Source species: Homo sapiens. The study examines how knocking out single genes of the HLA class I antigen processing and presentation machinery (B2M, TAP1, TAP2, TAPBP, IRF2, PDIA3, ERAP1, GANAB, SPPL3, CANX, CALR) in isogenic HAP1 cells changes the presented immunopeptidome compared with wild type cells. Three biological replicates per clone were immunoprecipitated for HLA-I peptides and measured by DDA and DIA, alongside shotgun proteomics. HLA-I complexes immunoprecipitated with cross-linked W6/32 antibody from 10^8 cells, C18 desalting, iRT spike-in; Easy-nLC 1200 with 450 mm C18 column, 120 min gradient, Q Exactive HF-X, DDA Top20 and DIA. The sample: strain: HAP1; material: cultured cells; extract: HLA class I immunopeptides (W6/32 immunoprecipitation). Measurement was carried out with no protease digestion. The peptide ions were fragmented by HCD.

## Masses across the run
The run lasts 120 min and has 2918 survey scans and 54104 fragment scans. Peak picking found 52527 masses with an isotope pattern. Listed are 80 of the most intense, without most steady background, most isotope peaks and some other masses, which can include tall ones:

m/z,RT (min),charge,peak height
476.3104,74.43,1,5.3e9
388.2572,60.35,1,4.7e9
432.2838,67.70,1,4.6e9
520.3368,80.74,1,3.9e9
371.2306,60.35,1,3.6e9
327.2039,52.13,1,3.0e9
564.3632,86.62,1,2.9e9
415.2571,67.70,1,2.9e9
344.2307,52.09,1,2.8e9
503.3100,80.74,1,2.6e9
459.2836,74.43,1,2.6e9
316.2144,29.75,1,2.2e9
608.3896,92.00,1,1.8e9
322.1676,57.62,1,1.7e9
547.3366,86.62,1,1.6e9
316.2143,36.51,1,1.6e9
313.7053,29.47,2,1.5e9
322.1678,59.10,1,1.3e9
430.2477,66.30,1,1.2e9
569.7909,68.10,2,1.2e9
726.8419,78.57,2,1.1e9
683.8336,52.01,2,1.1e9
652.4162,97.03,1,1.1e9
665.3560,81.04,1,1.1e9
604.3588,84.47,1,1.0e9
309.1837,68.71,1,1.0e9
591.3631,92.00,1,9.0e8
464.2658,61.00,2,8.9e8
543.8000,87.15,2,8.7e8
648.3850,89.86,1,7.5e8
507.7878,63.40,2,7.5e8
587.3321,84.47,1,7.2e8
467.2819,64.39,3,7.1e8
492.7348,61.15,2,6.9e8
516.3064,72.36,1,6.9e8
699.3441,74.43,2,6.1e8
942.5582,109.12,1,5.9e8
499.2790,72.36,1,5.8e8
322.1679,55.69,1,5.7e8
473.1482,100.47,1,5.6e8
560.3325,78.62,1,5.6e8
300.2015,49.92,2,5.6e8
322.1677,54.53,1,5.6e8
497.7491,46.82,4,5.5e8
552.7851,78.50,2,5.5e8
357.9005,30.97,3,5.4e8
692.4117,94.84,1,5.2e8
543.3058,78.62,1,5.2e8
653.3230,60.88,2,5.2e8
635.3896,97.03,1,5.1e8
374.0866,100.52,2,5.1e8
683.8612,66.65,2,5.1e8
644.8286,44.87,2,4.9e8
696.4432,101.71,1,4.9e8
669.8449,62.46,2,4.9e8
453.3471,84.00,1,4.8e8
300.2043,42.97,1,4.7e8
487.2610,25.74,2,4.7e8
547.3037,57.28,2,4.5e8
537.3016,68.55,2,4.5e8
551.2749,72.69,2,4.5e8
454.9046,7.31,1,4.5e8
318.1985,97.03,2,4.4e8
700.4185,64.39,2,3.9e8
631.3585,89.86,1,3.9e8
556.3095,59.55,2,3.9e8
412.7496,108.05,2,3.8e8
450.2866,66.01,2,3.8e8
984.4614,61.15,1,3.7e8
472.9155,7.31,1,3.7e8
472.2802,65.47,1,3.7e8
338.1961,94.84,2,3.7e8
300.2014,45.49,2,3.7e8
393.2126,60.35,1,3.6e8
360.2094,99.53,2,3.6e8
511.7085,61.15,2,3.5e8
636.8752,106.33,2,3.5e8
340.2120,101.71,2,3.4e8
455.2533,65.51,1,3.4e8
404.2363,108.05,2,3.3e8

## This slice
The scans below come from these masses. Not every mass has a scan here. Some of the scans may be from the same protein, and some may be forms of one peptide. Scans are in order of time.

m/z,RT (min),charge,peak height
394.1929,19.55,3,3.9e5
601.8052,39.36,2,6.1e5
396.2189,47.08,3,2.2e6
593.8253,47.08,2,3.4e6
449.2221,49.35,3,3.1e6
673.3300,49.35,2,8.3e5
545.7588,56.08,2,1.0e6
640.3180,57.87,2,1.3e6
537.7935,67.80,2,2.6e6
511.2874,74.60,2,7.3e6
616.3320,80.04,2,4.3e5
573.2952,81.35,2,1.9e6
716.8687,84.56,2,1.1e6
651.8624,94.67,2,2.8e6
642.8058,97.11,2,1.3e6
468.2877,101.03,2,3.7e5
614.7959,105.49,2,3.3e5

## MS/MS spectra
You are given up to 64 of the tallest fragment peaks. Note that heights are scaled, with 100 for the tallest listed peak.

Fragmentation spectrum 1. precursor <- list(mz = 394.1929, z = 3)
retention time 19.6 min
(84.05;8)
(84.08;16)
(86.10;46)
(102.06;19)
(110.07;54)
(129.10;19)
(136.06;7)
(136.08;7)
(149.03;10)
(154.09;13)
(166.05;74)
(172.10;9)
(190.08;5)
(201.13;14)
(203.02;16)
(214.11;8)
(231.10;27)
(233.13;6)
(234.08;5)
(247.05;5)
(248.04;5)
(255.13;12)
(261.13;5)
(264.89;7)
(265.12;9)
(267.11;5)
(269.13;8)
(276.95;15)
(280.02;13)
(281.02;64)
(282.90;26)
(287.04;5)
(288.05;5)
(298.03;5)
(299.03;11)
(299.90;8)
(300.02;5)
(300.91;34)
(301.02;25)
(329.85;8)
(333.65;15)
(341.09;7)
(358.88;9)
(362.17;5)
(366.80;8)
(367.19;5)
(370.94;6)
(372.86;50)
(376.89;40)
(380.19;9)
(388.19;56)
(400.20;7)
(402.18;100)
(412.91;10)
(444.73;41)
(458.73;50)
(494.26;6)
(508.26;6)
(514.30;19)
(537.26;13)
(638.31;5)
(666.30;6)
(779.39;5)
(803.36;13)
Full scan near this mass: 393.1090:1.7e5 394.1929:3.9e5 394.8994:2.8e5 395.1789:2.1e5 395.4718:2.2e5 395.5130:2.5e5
Top candidate: HENREHLVM(ox) - confident
Protein: Dual specificity protein kinase CLK3 (CLK3, P49761)
Fragment matches:
| m/z | ion |
|---|---|
| 84.05 | E-H2O immonium |
| 86.10 | L/I immonium |
| 102.06 | E immonium |
| 110.07 | H immonium |
| 166.05 | y1 |
| 201.13 | y2-CH4SO |
| 265.12 | y2 |
| 267.11 | b2 |
| 269.13 | b4++ |
| 333.65 | b5++ |
| 372.86 | parent-CH4SO+++ |
| 380.19 | int. EHL |
| 388.19 | parent-H2O+++ |
| 400.20 | int. ENR |
| 402.18 | b6++ |
| 458.73 | b7++ |
| 508.26 | b8++ |
| 537.26 | b4 |
| 638.31 | a5 |
| 666.30 | b5 |
| 803.36 | b6 |

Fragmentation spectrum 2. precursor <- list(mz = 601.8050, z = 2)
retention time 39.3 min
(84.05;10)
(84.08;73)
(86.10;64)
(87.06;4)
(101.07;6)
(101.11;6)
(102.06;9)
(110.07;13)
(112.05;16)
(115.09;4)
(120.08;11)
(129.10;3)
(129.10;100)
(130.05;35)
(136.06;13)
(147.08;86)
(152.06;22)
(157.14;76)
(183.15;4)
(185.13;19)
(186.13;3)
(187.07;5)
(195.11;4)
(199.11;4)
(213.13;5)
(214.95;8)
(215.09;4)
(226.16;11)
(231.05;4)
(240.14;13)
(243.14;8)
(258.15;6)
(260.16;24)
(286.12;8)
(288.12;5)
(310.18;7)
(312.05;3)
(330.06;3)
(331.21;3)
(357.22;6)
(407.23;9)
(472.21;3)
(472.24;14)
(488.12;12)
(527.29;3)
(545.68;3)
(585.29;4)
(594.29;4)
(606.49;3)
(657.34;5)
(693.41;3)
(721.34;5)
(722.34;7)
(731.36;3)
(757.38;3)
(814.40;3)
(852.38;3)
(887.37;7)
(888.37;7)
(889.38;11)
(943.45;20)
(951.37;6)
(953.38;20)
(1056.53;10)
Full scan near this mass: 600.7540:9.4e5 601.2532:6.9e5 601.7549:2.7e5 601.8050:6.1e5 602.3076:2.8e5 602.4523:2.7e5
Top candidate: KEVDPSTGELQ - confident
Protein: Sequestosome-1 (SQSTM1, Q13501)
Fragment matches:
| m/z | ion |
|---|---|
| 84.05 | E-H2O immonium |
| 84.08 | K-NH3 immonium |
| 86.10 | L/I immonium |
| 101.07 | Q immonium |
| 101.11 | a1 |
| 102.06 | E immonium |
| 130.05 | y1-NH3 |
| 147.08 | y1 |
| 240.14 | b2-H2O |
| 243.14 | y2-NH3 |
| 258.15 | b2 |
| 260.16 | y2 |
| 288.12 | int. TGE |
| 357.22 | b3 |
| 472.21 | int. PSTGE |
| 472.24 | b4 |
| 585.29 | int. PSTGEL |
| 731.36 | y7 |
| 757.38 | b7 |
| 814.40 | b8 |
| 943.45 | b9 |
| 1056.53 | b10 |

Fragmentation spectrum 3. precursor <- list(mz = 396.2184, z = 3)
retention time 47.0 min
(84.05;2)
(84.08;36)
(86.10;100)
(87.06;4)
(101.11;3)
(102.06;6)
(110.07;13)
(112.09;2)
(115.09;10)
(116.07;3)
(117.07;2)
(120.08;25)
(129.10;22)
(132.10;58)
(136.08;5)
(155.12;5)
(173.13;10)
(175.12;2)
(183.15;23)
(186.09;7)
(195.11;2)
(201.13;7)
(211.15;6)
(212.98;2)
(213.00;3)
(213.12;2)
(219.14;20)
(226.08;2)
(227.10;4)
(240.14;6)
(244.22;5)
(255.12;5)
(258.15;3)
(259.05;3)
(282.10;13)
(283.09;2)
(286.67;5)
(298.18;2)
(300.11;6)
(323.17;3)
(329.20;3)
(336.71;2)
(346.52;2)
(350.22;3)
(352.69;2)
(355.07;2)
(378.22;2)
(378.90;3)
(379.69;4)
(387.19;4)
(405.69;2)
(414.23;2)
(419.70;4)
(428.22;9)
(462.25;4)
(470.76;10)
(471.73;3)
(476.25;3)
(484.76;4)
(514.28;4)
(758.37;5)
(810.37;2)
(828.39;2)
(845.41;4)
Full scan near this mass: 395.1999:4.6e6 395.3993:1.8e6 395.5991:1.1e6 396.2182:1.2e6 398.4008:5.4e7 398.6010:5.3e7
Top candidate: KEEKNEPLSL - confident
Protein: Gem-associated protein 5 (GEMIN5, Q8TEQ6)
Fragment matches:
| m/z | ion |
|---|---|
| 84.05 | E-H2O immonium |
| 84.08 | K-NH3 immonium |
| 86.10 | L/I immonium |
| 87.06 | N immonium |
| 101.11 | a1 |
| 102.06 | E immonium |
| 132.10 | y1 |
| 183.15 | int. PL-CO |
| 201.13 | y2-H2O |
| 211.15 | int. PL |
| 219.14 | y2 |
| 227.10 | int. EP |
| 240.14 | b2-H2O |
| 258.15 | b2 |
| 298.18 | int. PLS |
| 379.69 | b6++ |
| 387.19 | b3 |
| 419.70 | b7-NH3++ |
| 428.22 | b7++ |
| 476.25 | b8-NH3++ |
| 484.76 | b8++ |
| 758.37 | b6 |

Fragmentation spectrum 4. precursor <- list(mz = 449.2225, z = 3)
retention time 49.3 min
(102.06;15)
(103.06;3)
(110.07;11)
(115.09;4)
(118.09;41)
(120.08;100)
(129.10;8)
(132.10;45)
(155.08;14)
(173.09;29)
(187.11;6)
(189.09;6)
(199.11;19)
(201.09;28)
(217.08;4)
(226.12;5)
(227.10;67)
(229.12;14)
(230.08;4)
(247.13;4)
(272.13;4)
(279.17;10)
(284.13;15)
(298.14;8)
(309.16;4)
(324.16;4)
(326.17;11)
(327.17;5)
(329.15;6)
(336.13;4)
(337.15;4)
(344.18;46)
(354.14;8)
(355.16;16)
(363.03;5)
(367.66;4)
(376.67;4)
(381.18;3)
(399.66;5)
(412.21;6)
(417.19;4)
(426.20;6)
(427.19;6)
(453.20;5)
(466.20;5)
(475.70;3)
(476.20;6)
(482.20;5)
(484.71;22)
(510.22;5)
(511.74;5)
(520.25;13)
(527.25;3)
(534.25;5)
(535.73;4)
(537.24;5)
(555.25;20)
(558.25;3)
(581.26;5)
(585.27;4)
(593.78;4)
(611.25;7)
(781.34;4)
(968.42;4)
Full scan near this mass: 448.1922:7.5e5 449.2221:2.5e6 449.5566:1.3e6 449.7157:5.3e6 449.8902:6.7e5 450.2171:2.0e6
Top candidate: SEHQEKNDVFL - confident
Protein: Zinc finger protein 770 (ZNF770, Q6IQ21)
Fragment matches:
| m/z | ion |
|---|---|
| 102.06 | E immonium |
| 110.07 | H immonium |
| 120.08 | F immonium |
| 132.10 | y1 |
| 189.09 | a2 |
| 217.08 | b2 |
| 279.17 | y2 |
| 329.15 | int. NDV |
| 336.13 | b3-H2O |
| 354.14 | b3 |
| 427.19 | b7++ |
| 475.70 | b8-H2O++ |
| 476.20 | b8-NH3++ |
| 482.20 | b4 |
| 484.71 | b8++ |
| 534.25 | b9++ |
| 611.25 | b5 |
| 968.42 | b8 |

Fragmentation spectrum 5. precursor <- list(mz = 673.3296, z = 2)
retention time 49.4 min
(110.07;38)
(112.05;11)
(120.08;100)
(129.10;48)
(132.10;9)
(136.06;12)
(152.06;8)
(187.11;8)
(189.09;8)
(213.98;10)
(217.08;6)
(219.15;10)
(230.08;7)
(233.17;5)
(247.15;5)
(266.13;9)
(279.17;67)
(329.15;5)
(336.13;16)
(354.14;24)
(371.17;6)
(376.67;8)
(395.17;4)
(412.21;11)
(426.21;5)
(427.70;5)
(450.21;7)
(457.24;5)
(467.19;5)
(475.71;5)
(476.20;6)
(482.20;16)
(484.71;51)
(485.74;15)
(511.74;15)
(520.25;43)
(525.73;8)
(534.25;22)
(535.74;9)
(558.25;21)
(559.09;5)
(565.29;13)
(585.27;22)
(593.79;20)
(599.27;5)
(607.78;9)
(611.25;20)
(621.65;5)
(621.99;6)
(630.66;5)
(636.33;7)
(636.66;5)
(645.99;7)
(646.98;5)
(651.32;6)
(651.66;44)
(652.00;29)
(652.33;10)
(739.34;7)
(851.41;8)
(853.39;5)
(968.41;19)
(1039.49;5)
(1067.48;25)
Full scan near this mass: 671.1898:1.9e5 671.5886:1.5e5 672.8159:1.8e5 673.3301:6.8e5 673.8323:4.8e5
Same neutral mass as scan 4, in a different charge state and at about the same time. The peaks in common include that scan's b3, b4, b5, b8, b8++, b9++, y1 and y2.
Top candidate: SEHQEKNDVFL - confident
Protein: Zinc finger protein 770 (ZNF770, Q6IQ21)
Fragment matches:
| m/z | ion |
|---|---|
| 110.07 | H immonium |
| 120.08 | F immonium |
| 132.10 | y1 |
| 189.09 | a2 |
| 217.08 | b2 |
| 219.15 | int. VF-CO |
| 230.08 | int. ND |
| 247.15 | int. VF |
| 266.13 | int. HQ |
| 279.17 | y2 |
| 329.15 | int. NDV |
| 336.13 | b3-H2O |
| 354.14 | b3 |
| 395.17 | int. EHQ |
| 457.24 | int. KNDV |
| 475.71 | b8-H2O++ |
| 476.20 | b8-NH3++ |
| 482.20 | b4 |
| 484.71 | b8++ |
| 525.73 | b9-NH3++ |
| 534.25 | b9++ |
| 565.29 | y9++ |
| 599.27 | b10-NH3++ |
| 607.78 | b10++ |
| 611.25 | b5 |
| 739.34 | b6 |
| 853.39 | b7 |
| 968.41 | b8 |
| 1039.49 | a9 |
| 1067.48 | b9 |

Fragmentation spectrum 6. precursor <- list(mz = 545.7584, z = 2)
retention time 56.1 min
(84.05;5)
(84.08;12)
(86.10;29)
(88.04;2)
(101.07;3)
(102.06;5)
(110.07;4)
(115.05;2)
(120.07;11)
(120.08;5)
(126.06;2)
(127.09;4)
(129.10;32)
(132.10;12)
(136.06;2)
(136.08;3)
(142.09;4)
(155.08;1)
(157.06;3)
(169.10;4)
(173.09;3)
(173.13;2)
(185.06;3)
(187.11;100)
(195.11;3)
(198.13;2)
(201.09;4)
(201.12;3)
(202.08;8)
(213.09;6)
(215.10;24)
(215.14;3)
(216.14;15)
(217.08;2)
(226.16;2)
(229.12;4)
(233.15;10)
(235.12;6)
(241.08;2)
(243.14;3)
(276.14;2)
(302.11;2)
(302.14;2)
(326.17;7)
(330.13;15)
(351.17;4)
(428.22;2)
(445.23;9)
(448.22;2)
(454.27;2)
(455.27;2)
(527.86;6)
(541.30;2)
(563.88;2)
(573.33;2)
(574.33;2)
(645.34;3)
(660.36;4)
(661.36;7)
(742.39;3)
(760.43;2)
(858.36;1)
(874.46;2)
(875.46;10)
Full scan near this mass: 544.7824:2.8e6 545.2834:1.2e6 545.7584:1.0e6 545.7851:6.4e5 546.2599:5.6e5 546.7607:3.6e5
Top candidate: SNM(ox)PHFQTL - confident
Protein: Centrosomal protein of 70 kDa (CEP70, Q8NHQ1)
Fragment matches:
| m/z | ion |
|---|---|
| 84.05 | Q-NH3 immonium |
| 86.10 | L/I immonium |
| 101.07 | Q immonium |
| 110.07 | H immonium |
| 120.08 | F immonium |
| 132.10 | y1 |
| 185.06 | b2-NH3 |
| 202.08 | b2 |
| 215.14 | y2-H2O |
| 233.15 | y2 |
| 645.34 | y5 |
| 742.39 | y6 |
| 858.36 | b7 |
Another precursor seems to contribute: DVDVSKPDLT [z=2] - y1 120.07, b2 215.10, b3 330.13, y4 445.23, y5 573.33, y6 660.36, y8 874.46

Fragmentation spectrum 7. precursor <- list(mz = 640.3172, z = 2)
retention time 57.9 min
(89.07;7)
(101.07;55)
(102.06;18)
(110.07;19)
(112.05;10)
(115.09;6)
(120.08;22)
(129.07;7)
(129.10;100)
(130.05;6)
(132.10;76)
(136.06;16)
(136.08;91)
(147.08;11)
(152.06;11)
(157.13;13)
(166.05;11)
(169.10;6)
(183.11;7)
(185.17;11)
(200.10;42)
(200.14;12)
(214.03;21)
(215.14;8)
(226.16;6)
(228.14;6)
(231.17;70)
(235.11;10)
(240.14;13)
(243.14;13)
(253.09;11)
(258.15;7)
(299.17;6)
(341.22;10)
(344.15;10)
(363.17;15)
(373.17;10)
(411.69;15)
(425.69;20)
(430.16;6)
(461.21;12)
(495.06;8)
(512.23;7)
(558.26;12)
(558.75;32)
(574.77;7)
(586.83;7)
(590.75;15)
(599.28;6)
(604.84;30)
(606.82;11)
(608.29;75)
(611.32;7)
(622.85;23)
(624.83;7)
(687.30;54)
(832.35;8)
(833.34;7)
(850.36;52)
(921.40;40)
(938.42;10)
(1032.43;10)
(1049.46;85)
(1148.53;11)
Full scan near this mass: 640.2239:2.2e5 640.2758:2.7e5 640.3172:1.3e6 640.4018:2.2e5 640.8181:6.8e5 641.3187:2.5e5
Top candidate: KEDGQEYAQVI - confident
Protein: Eukaryotic translation initiation factor 1A, Y-chromosomal (EIF1AY, O14602) (or a close relative)
Fragment matches:
| m/z | ion |
|---|---|
| 101.07 | Q immonium |
| 102.06 | E immonium |
| 132.10 | y1 |
| 136.08 | Y immonium |
| 200.10 | int. AQ |
| 200.14 | int. QV-CO |
| 228.14 | int. QV |
| 231.17 | y2 |
| 235.11 | int. YA |
| 240.14 | b2-H2O |
| 258.15 | b2 |
| 299.17 | int. AQV |
| 341.22 | y3-H2O |
| 344.15 | b6++ |
| 363.17 | int. YAQ |
| 373.17 | b3 |
| 425.69 | b7++ |
| 430.16 | int. EDGQ |
| 461.21 | b8++ |
| 558.26 | b5 |
| 574.77 | b10++ |
| 687.30 | b6 |
| 832.35 | b7-H2O |
| 833.34 | b7-NH3 |
| 850.36 | b7 |
| 921.40 | b8 |
| 1032.43 | b9-NH3 |
| 1049.46 | b9 |
| 1148.53 | b10 |

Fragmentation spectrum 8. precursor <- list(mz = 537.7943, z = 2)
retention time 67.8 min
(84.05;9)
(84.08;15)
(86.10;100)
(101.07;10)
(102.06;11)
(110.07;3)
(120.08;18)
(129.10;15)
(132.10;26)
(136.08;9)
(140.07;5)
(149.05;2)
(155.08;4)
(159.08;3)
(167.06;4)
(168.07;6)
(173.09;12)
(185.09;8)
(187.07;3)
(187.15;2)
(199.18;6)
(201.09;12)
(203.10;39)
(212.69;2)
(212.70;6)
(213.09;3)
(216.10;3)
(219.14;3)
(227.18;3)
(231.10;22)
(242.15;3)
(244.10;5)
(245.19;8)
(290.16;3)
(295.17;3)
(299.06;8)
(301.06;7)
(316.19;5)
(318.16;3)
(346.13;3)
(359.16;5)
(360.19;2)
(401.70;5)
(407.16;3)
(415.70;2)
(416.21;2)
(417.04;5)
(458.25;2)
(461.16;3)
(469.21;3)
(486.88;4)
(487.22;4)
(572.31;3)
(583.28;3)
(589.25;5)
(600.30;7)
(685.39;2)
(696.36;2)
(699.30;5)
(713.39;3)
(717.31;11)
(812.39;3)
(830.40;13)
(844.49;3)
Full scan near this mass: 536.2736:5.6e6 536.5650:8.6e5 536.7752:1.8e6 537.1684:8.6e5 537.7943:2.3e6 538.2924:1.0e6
Top candidate: TEDDKQLLL - confident
Protein: Gem-associated protein 5 (GEMIN5, Q8TEQ6)
Fragment matches:
| m/z | ion |
|---|---|
| 84.05 | E-H2O immonium |
| 84.08 | K-NH3 immonium |
| 86.10 | L/I immonium |
| 101.07 | Q immonium |
| 102.06 | E immonium |
| 132.10 | y1 |
| 203.10 | a2 |
| 213.09 | b2-H2O |
| 227.18 | y2-H2O |
| 231.10 | b2 |
| 242.15 | int. QL |
| 245.19 | y2 |
| 346.13 | b3 |
| 359.16 | b6++ |
| 415.70 | b7++ |
| 416.21 | b7++ isotope |
| 461.16 | b4 |
| 487.22 | int. DDKQ |
| 589.25 | b5 |
| 699.30 | b6-H2O |
| 717.31 | b6 |
| 812.39 | b7-H2O |
| 830.40 | b7 |
| 844.49 | y7 |

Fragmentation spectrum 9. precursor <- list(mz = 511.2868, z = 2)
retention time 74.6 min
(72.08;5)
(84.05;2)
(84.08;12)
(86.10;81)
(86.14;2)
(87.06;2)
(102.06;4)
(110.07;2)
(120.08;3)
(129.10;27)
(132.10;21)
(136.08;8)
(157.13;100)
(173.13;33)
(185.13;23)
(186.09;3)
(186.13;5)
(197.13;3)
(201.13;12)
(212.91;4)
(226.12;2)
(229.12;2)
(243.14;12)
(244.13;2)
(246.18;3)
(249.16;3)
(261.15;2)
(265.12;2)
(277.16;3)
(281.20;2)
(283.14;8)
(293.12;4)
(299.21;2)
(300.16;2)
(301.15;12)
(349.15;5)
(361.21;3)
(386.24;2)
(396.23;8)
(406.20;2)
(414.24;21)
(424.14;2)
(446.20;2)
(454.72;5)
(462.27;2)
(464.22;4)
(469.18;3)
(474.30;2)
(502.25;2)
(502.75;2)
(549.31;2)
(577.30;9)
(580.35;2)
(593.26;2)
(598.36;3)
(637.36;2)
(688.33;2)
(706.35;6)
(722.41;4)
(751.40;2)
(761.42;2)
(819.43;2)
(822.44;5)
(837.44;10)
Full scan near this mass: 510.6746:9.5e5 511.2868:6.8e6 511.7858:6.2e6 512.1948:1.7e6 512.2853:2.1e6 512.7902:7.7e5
Top candidate: ALDGKIYEL - confident
Protein: Rho GTPase-activating protein 5 (ARHGAP5, Q13017)
Fragment matches:
| m/z | ion |
|---|---|
| 84.05 | E-H2O immonium |
| 84.08 | K-NH3 immonium |
| 86.10 | L/I immonium |
| 102.06 | E immonium |
| 132.10 | y1 |
| 136.08 | Y immonium |
| 157.13 | a2 |
| 185.13 | b2 |
| 186.13 | int. GK |
| 201.13 | int. LD-CO |
| 229.12 | int. LD |
| 243.14 | y2-H2O |
| 249.16 | int. IY-CO |
| 261.15 | y2 |
| 265.12 | int. YE-CO |
| 277.16 | int. IY |
| 293.12 | int. YE |
| 299.21 | int. GKI |
| 300.16 | b3 |
| 301.15 | int. DGK |
| 406.20 | y3-H2O |
| 414.24 | int. LDGK |
| 462.27 | int. GKIY |
| 580.35 | b6-H2O |
| 598.36 | b6 |
| 722.41 | y6 |
| 761.42 | b7 |
| 819.43 | y7-H2O |
| 837.44 | y7 |

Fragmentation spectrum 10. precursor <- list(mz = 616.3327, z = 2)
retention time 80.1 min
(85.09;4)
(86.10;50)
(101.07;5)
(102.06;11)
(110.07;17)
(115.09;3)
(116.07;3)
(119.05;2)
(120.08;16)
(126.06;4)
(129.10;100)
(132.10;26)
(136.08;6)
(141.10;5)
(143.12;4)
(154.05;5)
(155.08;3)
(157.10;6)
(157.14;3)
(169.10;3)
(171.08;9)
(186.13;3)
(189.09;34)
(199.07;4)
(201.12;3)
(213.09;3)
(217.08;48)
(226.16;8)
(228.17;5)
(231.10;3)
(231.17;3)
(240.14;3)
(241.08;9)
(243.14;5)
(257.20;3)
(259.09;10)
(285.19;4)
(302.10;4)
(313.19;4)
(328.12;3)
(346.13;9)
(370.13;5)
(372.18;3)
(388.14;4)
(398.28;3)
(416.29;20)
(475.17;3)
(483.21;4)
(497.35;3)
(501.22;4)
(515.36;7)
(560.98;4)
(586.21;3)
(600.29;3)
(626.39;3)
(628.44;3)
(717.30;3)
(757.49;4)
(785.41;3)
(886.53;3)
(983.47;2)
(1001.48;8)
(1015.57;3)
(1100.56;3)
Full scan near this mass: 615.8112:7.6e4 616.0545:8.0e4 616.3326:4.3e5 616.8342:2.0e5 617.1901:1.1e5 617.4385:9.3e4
Top candidate: SEEEELVKGVL - confident
Protein: ATP-dependent RNA helicase DHX30 (DHX30, Q7L2E3)
Fragment matches:
| m/z | ion |
|---|---|
| 86.10 | L/I immonium |
| 102.06 | E immonium |
| 129.10 | int. GV-CO |
| 132.10 | y1 |
| 157.10 | int. GV |
| 186.13 | int. KG |
| 189.09 | a2 |
| 199.07 | b2-H2O |
| 217.08 | b2 |
| 228.17 | int. VK |
| 231.10 | int. EE-CO |
| 231.17 | y2 |
| 241.08 | int. EE-H2O |
| 243.14 | int. EL |
| 259.09 | int. EE |
| 285.19 | int. VKG |
| 328.12 | b3-H2O |
| 346.13 | b3 |
| 370.13 | int. EEE-H2O |
| 372.18 | int. EEL |
| 388.14 | int. EEE |
| 398.28 | y4-H2O |
| 416.29 | y4 |
| 475.17 | b4 |
| 501.22 | int. EEEL |
| 515.36 | y5 |
| 586.21 | b5-H2O |
| 628.44 | y6 |
| 717.30 | b6 |
| 757.49 | y7 |
| 886.53 | y8 |
| 983.47 | b9-H2O |
| 1001.48 | b9 |
| 1015.57 | y9 |
| 1100.56 | b10 |

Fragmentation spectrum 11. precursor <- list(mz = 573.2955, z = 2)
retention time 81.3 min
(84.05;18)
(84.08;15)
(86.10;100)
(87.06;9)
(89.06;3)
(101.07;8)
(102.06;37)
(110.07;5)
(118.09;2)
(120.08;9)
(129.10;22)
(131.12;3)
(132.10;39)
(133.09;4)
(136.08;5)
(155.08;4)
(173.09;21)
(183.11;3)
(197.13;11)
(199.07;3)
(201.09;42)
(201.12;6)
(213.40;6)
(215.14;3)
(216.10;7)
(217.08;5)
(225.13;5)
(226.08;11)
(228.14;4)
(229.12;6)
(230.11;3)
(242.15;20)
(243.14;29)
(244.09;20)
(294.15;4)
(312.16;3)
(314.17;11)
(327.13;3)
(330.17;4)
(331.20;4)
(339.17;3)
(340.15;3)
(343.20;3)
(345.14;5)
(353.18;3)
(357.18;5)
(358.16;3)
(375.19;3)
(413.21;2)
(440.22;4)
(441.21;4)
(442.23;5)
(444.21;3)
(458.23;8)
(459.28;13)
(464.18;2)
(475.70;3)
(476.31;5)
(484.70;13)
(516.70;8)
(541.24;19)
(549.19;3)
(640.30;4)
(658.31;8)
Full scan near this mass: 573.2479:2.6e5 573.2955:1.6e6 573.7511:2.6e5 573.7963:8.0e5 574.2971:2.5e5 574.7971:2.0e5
Top candidate: AELQTDINEL - confident
Protein: Plexin-A2 (PLXNA2, O75051) (or a close relative)
Fragment matches:
| m/z | ion |
|---|---|
| 84.05 | E-H2O immonium |
| 86.10 | L/I immonium |
| 87.06 | N immonium |
| 101.07 | Q immonium |
| 102.06 | E immonium |
| 132.10 | y1 |
| 173.09 | a2 |
| 199.07 | int. TD-H2O |
| 201.09 | b2 |
| 201.12 | int. DI-CO |
| 216.10 | int. NE-CO |
| 217.08 | int. TD |
| 226.08 | int. NE-H2O |
| 228.14 | int. IN |
| 229.12 | int. DI |
| 230.11 | int. QT |
| 242.15 | int. LQ |
| 243.14 | y2-H2O |
| 244.09 | int. NE |
| 312.16 | int. TDI-H2O |
| 314.17 | b3 |
| 327.13 | int. QTD-H2O |
| 330.17 | int. TDI |
| 343.20 | int. LQT |
| 345.14 | int. QTD |
| 357.18 | y3-H2O |
| 358.16 | y3-NH3 |
| 375.19 | y3 |
| 442.23 | b4 |
| 444.21 | int. TDIN |
| 458.23 | int. LQTD |
| 640.30 | b6-H2O |
| 658.31 | b6 |

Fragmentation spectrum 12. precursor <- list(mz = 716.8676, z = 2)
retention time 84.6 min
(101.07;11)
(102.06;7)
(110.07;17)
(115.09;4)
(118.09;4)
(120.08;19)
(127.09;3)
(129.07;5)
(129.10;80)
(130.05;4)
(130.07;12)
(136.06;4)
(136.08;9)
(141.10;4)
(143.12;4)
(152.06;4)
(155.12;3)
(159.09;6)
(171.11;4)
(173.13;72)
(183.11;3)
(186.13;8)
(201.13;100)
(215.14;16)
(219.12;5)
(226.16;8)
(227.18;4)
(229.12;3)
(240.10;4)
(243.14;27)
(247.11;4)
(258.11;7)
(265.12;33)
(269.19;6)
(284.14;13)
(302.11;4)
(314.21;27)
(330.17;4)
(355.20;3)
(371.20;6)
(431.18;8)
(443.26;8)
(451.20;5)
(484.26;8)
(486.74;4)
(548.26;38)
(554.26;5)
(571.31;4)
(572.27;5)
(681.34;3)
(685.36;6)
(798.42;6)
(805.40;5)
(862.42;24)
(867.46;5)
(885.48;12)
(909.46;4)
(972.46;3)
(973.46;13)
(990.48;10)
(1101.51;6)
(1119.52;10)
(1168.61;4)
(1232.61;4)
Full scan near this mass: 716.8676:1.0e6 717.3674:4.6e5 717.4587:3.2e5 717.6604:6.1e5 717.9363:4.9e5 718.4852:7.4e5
Top candidate: SLLEQGKEPWM(ox)V - confident
Protein: Zinc finger protein 583 (ZNF583, Q96ND8) (or a close relative)
Fragment matches:
| m/z | ion |
|---|---|
| 101.07 | Q immonium |
| 102.06 | E immonium |
| 118.09 | y1 |
| 159.09 | W immonium |
| 173.13 | a2 |
| 183.11 | b2-H2O |
| 186.13 | int. GK |
| 201.13 | b2 |
| 215.14 | int. LE-CO |
| 227.18 | int. LL |
| 240.10 | int. EQ-H2O |
| 243.14 | int. LE |
| 247.11 | y2-H2O |
| 258.11 | int. EQ |
| 265.12 | y2 |
| 284.14 | int. PW |
| 314.21 | b3 |
| 355.20 | int. KEP |
| 371.20 | int. LEQ |
| 431.18 | int. PWM(ox) |
| 443.26 | b4 |
| 451.20 | y3 |
| 484.26 | y4-CH4SO |
| 486.74 | y8-H2O++ |
| 548.26 | y4 |
| 571.31 | b5 |
| 798.42 | y7-CH4SO |
| 805.40 | y6 |
| 862.42 | y7 |
| 867.46 | b8-H2O |
| 885.48 | b8 |
| 972.46 | y8-H2O |
| 973.46 | y8-NH3 |
| 990.48 | y8 |
| 1101.51 | y9-H2O |
| 1119.52 | y9 |
| 1168.61 | b10 |
| 1232.61 | y10 |

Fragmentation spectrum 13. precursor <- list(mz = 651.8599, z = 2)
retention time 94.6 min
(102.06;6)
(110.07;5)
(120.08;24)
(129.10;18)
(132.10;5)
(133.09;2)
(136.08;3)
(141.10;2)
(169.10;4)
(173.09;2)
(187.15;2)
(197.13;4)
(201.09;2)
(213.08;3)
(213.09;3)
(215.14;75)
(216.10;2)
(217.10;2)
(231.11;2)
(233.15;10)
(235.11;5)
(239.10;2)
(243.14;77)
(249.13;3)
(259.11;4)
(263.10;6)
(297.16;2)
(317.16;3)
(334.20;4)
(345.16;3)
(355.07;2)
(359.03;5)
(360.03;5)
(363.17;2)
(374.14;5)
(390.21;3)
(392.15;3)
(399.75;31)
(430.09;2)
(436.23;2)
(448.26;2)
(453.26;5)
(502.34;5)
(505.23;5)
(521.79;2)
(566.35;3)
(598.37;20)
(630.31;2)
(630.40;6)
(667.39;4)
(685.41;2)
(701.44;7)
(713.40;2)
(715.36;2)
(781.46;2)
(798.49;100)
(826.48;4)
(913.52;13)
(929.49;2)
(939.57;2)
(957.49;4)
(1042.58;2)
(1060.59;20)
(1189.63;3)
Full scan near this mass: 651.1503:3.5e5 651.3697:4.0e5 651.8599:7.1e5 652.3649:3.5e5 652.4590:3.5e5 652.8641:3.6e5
Top candidate: LEFDPAQRITL - probable
Protein: Dual specificity protein kinase CLK3 (CLK3, P49761)
Fragment matches:
| m/z | ion |
|---|---|
| 102.06 | E immonium |
| 120.08 | F immonium |
| 132.10 | y1 |
| 141.10 | int. PA-CO |
| 169.10 | int. PA |
| 213.09 | int. DP |
| 215.14 | a2 |
| 233.15 | y2 |
| 235.11 | int. FD-CO |
| 243.14 | b2 |
| 263.10 | int. FD |
| 297.16 | int. PAQ |
| 374.14 | int. EFD-H2O |
| 390.21 | b3 |
| 392.15 | int. EFD |
| 399.75 | y7++ |
| 448.26 | y8-H2O++ |
| 453.26 | int. PAQR |
| 502.34 | y4 |
| 505.23 | b4 |
| 521.79 | y9-H2O++ |
| 566.35 | int. PAQRI |
| 630.40 | y5 |
| 667.39 | int. PAQRIT |
| 701.44 | y6 |
| 781.46 | y7-NH3 |
| 798.49 | y7 |
| 913.52 | y8 |
| 929.49 | a8 |
| 957.49 | b8 |
| 1042.58 | y9-H2O |
| 1060.59 | y9 |
| 1189.63 | y10 |

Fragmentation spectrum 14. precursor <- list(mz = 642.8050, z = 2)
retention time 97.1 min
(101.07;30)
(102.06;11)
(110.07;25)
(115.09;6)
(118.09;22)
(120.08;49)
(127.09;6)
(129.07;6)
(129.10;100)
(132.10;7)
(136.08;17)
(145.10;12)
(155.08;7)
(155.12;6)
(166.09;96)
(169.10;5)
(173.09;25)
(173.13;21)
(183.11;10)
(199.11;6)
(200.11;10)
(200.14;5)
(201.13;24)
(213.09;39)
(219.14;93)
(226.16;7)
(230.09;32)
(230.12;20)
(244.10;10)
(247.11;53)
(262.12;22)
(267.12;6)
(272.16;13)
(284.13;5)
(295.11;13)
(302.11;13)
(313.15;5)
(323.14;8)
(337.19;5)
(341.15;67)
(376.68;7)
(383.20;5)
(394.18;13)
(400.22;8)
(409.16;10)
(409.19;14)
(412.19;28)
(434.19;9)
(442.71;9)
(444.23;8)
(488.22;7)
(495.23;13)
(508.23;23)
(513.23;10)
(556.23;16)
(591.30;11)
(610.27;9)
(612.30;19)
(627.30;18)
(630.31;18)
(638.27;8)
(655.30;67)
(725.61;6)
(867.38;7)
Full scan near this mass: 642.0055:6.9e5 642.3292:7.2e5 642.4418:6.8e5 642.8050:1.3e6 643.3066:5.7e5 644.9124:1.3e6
Top candidate: VM(ox)FNFPDQATV - confident
Protein: Neurobeachin (NBEA, Q8NFP9)
Fragment matches:
| m/z | ion |
|---|---|
| 101.07 | Q immonium |
| 118.09 | y1 |
| 120.08 | F immonium |
| 183.11 | b2-CH4SO |
| 201.13 | y2-H2O |
| 219.14 | y2 |
| 247.11 | b2 |
| 272.16 | y3-H2O |
| 341.15 | int. PDQ |
| 394.18 | b3 |
| 400.22 | y4-H2O |
| 409.16 | int. M(ox)FN |
| 409.19 | int. FNF |
| 412.19 | int. PDQA |
| 444.23 | b4-CH4SO |
| 488.22 | int. FPDQ |
| 508.23 | b4 |
| 513.23 | int. PDQAT |
| 556.23 | int. M(ox)FNF |
| 591.30 | b5-CH4SO |
| 612.30 | y6-H2O |
| 627.30 | a5 |
| 630.31 | y6 |
| 638.27 | b5-NH3 |
| 655.30 | b5 |
| 867.38 | b7 |

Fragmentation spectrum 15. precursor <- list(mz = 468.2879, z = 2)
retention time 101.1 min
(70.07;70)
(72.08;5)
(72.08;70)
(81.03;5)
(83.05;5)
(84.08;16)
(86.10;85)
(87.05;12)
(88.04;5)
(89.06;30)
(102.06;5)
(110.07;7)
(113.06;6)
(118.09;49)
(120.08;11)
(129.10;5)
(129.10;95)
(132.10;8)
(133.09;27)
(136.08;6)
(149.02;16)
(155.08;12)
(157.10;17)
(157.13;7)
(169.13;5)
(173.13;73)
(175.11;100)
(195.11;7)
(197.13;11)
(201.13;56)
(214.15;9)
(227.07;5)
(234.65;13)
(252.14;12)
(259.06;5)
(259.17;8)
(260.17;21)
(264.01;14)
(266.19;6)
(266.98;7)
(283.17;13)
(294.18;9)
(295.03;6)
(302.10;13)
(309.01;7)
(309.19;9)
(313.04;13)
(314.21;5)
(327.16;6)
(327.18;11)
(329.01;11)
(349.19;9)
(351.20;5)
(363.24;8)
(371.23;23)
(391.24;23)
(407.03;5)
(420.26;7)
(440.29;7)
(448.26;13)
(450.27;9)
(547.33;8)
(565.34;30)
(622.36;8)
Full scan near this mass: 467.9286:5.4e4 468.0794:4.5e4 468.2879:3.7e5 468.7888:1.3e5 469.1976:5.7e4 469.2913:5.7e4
Top candidate: SLLGPPPVGV - confident
Protein: Cip1-interacting zinc finger protein (CIZ1, Q9ULV3)
Fragment matches:
| m/z | ion |
|---|---|
| 70.07 | P immonium |
| 72.08 | V immonium |
| 86.10 | L/I immonium |
| 118.09 | y1 |
| 155.08 | int. GP |
| 157.10 | y2-H2O |
| 169.13 | int. PV-CO |
| 173.13 | a2 |
| 175.11 | y2 |
| 195.11 | int. PP |
| 197.13 | int. PV |
| 201.13 | b2 |
| 252.14 | int. GPP |
| 294.18 | int. PPV |
| 314.21 | b3 |
| 349.19 | int. GPPP |
| 351.20 | int. PPVG |
| 371.23 | b4 |
| 391.24 | int. PPPV |
| 448.26 | int. PPPVG |
| 450.27 | b5-H2O |
| 547.33 | b6-H2O |
| 565.34 | b6 |
| 622.36 | y7 |

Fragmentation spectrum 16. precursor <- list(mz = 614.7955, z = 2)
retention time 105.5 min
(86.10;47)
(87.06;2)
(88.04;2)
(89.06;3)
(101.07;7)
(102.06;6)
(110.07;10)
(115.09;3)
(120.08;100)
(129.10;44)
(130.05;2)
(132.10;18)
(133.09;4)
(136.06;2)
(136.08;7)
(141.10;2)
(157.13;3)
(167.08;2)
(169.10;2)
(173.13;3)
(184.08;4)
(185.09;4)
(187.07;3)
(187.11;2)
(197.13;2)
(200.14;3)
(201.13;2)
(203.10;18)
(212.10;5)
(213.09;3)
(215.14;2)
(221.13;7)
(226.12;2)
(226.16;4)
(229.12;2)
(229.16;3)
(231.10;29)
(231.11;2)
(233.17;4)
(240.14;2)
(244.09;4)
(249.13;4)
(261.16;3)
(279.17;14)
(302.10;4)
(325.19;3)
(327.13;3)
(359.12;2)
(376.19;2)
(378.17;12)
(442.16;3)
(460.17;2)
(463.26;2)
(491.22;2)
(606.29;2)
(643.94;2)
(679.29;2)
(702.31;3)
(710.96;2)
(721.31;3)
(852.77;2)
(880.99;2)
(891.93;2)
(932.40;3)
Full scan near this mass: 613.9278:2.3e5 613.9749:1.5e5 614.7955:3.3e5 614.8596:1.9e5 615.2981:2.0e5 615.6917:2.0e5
Top candidate: TEFIDDQTFL - confident
Protein: Rho GTPase-activating protein 5 (ARHGAP5, Q13017)
Fragment matches:
| m/z | ion |
|---|---|
| 86.10 | L/I immonium |
| 88.04 | D immonium |
| 101.07 | Q immonium |
| 102.06 | E immonium |
| 120.08 | F immonium |
| 132.10 | y1 |
| 201.13 | int. ID-CO |
| 203.10 | a2 |
| 213.09 | b2-H2O |
| 221.13 | int. TF-CO |
| 229.12 | int. ID |
| 231.10 | b2 |
| 231.11 | int. TF-H2O |
| 244.09 | int. DQ |
| 249.13 | int. TF |
| 261.16 | y2-H2O |
| 279.17 | y2 |
| 359.12 | int. DDQ |
| 376.19 | int. FID |
| 378.17 | b3 |
| 460.17 | int. DDQT |
| 491.22 | int. FIDD |
| 606.29 | b5 |
| 721.31 | b6 |

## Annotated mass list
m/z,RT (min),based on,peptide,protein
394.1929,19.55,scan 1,HENREHLVM(ox),CLK3
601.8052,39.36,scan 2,KEVDPSTGELQ,SQSTM1
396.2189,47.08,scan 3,KEEKNEPLSL,GEMIN5
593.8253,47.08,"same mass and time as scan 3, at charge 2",KEEKNEPLSL,GEMIN5
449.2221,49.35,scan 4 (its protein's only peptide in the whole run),SEHQEKNDVFL,ZNF770 (rests on one peptide)
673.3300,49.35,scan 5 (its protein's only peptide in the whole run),SEHQEKNDVFL,ZNF770 (rests on one peptide)
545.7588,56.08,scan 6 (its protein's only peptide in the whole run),SNM(ox)PHFQTL,CEP70 (rests on one peptide)
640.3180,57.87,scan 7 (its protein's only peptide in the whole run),KEDGQEYAQVI,EIF1AY (or a close relative) (rests on one peptide)
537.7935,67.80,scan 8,TEDDKQLLL,GEMIN5
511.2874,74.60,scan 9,ALDGKIYEL,ARHGAP5
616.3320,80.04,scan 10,SEEEELVKGVL,DHX30
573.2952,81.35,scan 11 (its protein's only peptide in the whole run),AELQTDINEL,PLXNA2 (or a close relative) (rests on one peptide)
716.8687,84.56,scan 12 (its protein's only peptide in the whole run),SLLEQGKEPWM(ox)V,ZNF583 (or a close relative) (rests on one peptide)
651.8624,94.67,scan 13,LEFDPAQRITL,CLK3
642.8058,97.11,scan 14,VM(ox)FNFPDQATV,NBEA
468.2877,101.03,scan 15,SLLGPPPVGV,CIZ1
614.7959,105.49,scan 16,TEFIDDQTFL,ARHGAP5

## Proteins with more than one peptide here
- Scans 1 and 13: 2 peptides of Dual specificity protein kinase CLK3 (CLK3, P49761). These scans cover residues 377-385 and 453-463 of its 490 residues.
- Scans 3 and 8: 2 peptides of Gem-associated protein 5 (GEMIN5, Q8TEQ6). These scans cover residues 345-353 and 1422-1431 of its 1508 residues.
- Scans 9 and 16: 2 peptides of Rho GTPase-activating protein 5 (ARHGAP5, Q13017). These scans cover residues 96-105 and 624-632 of its 1502 residues.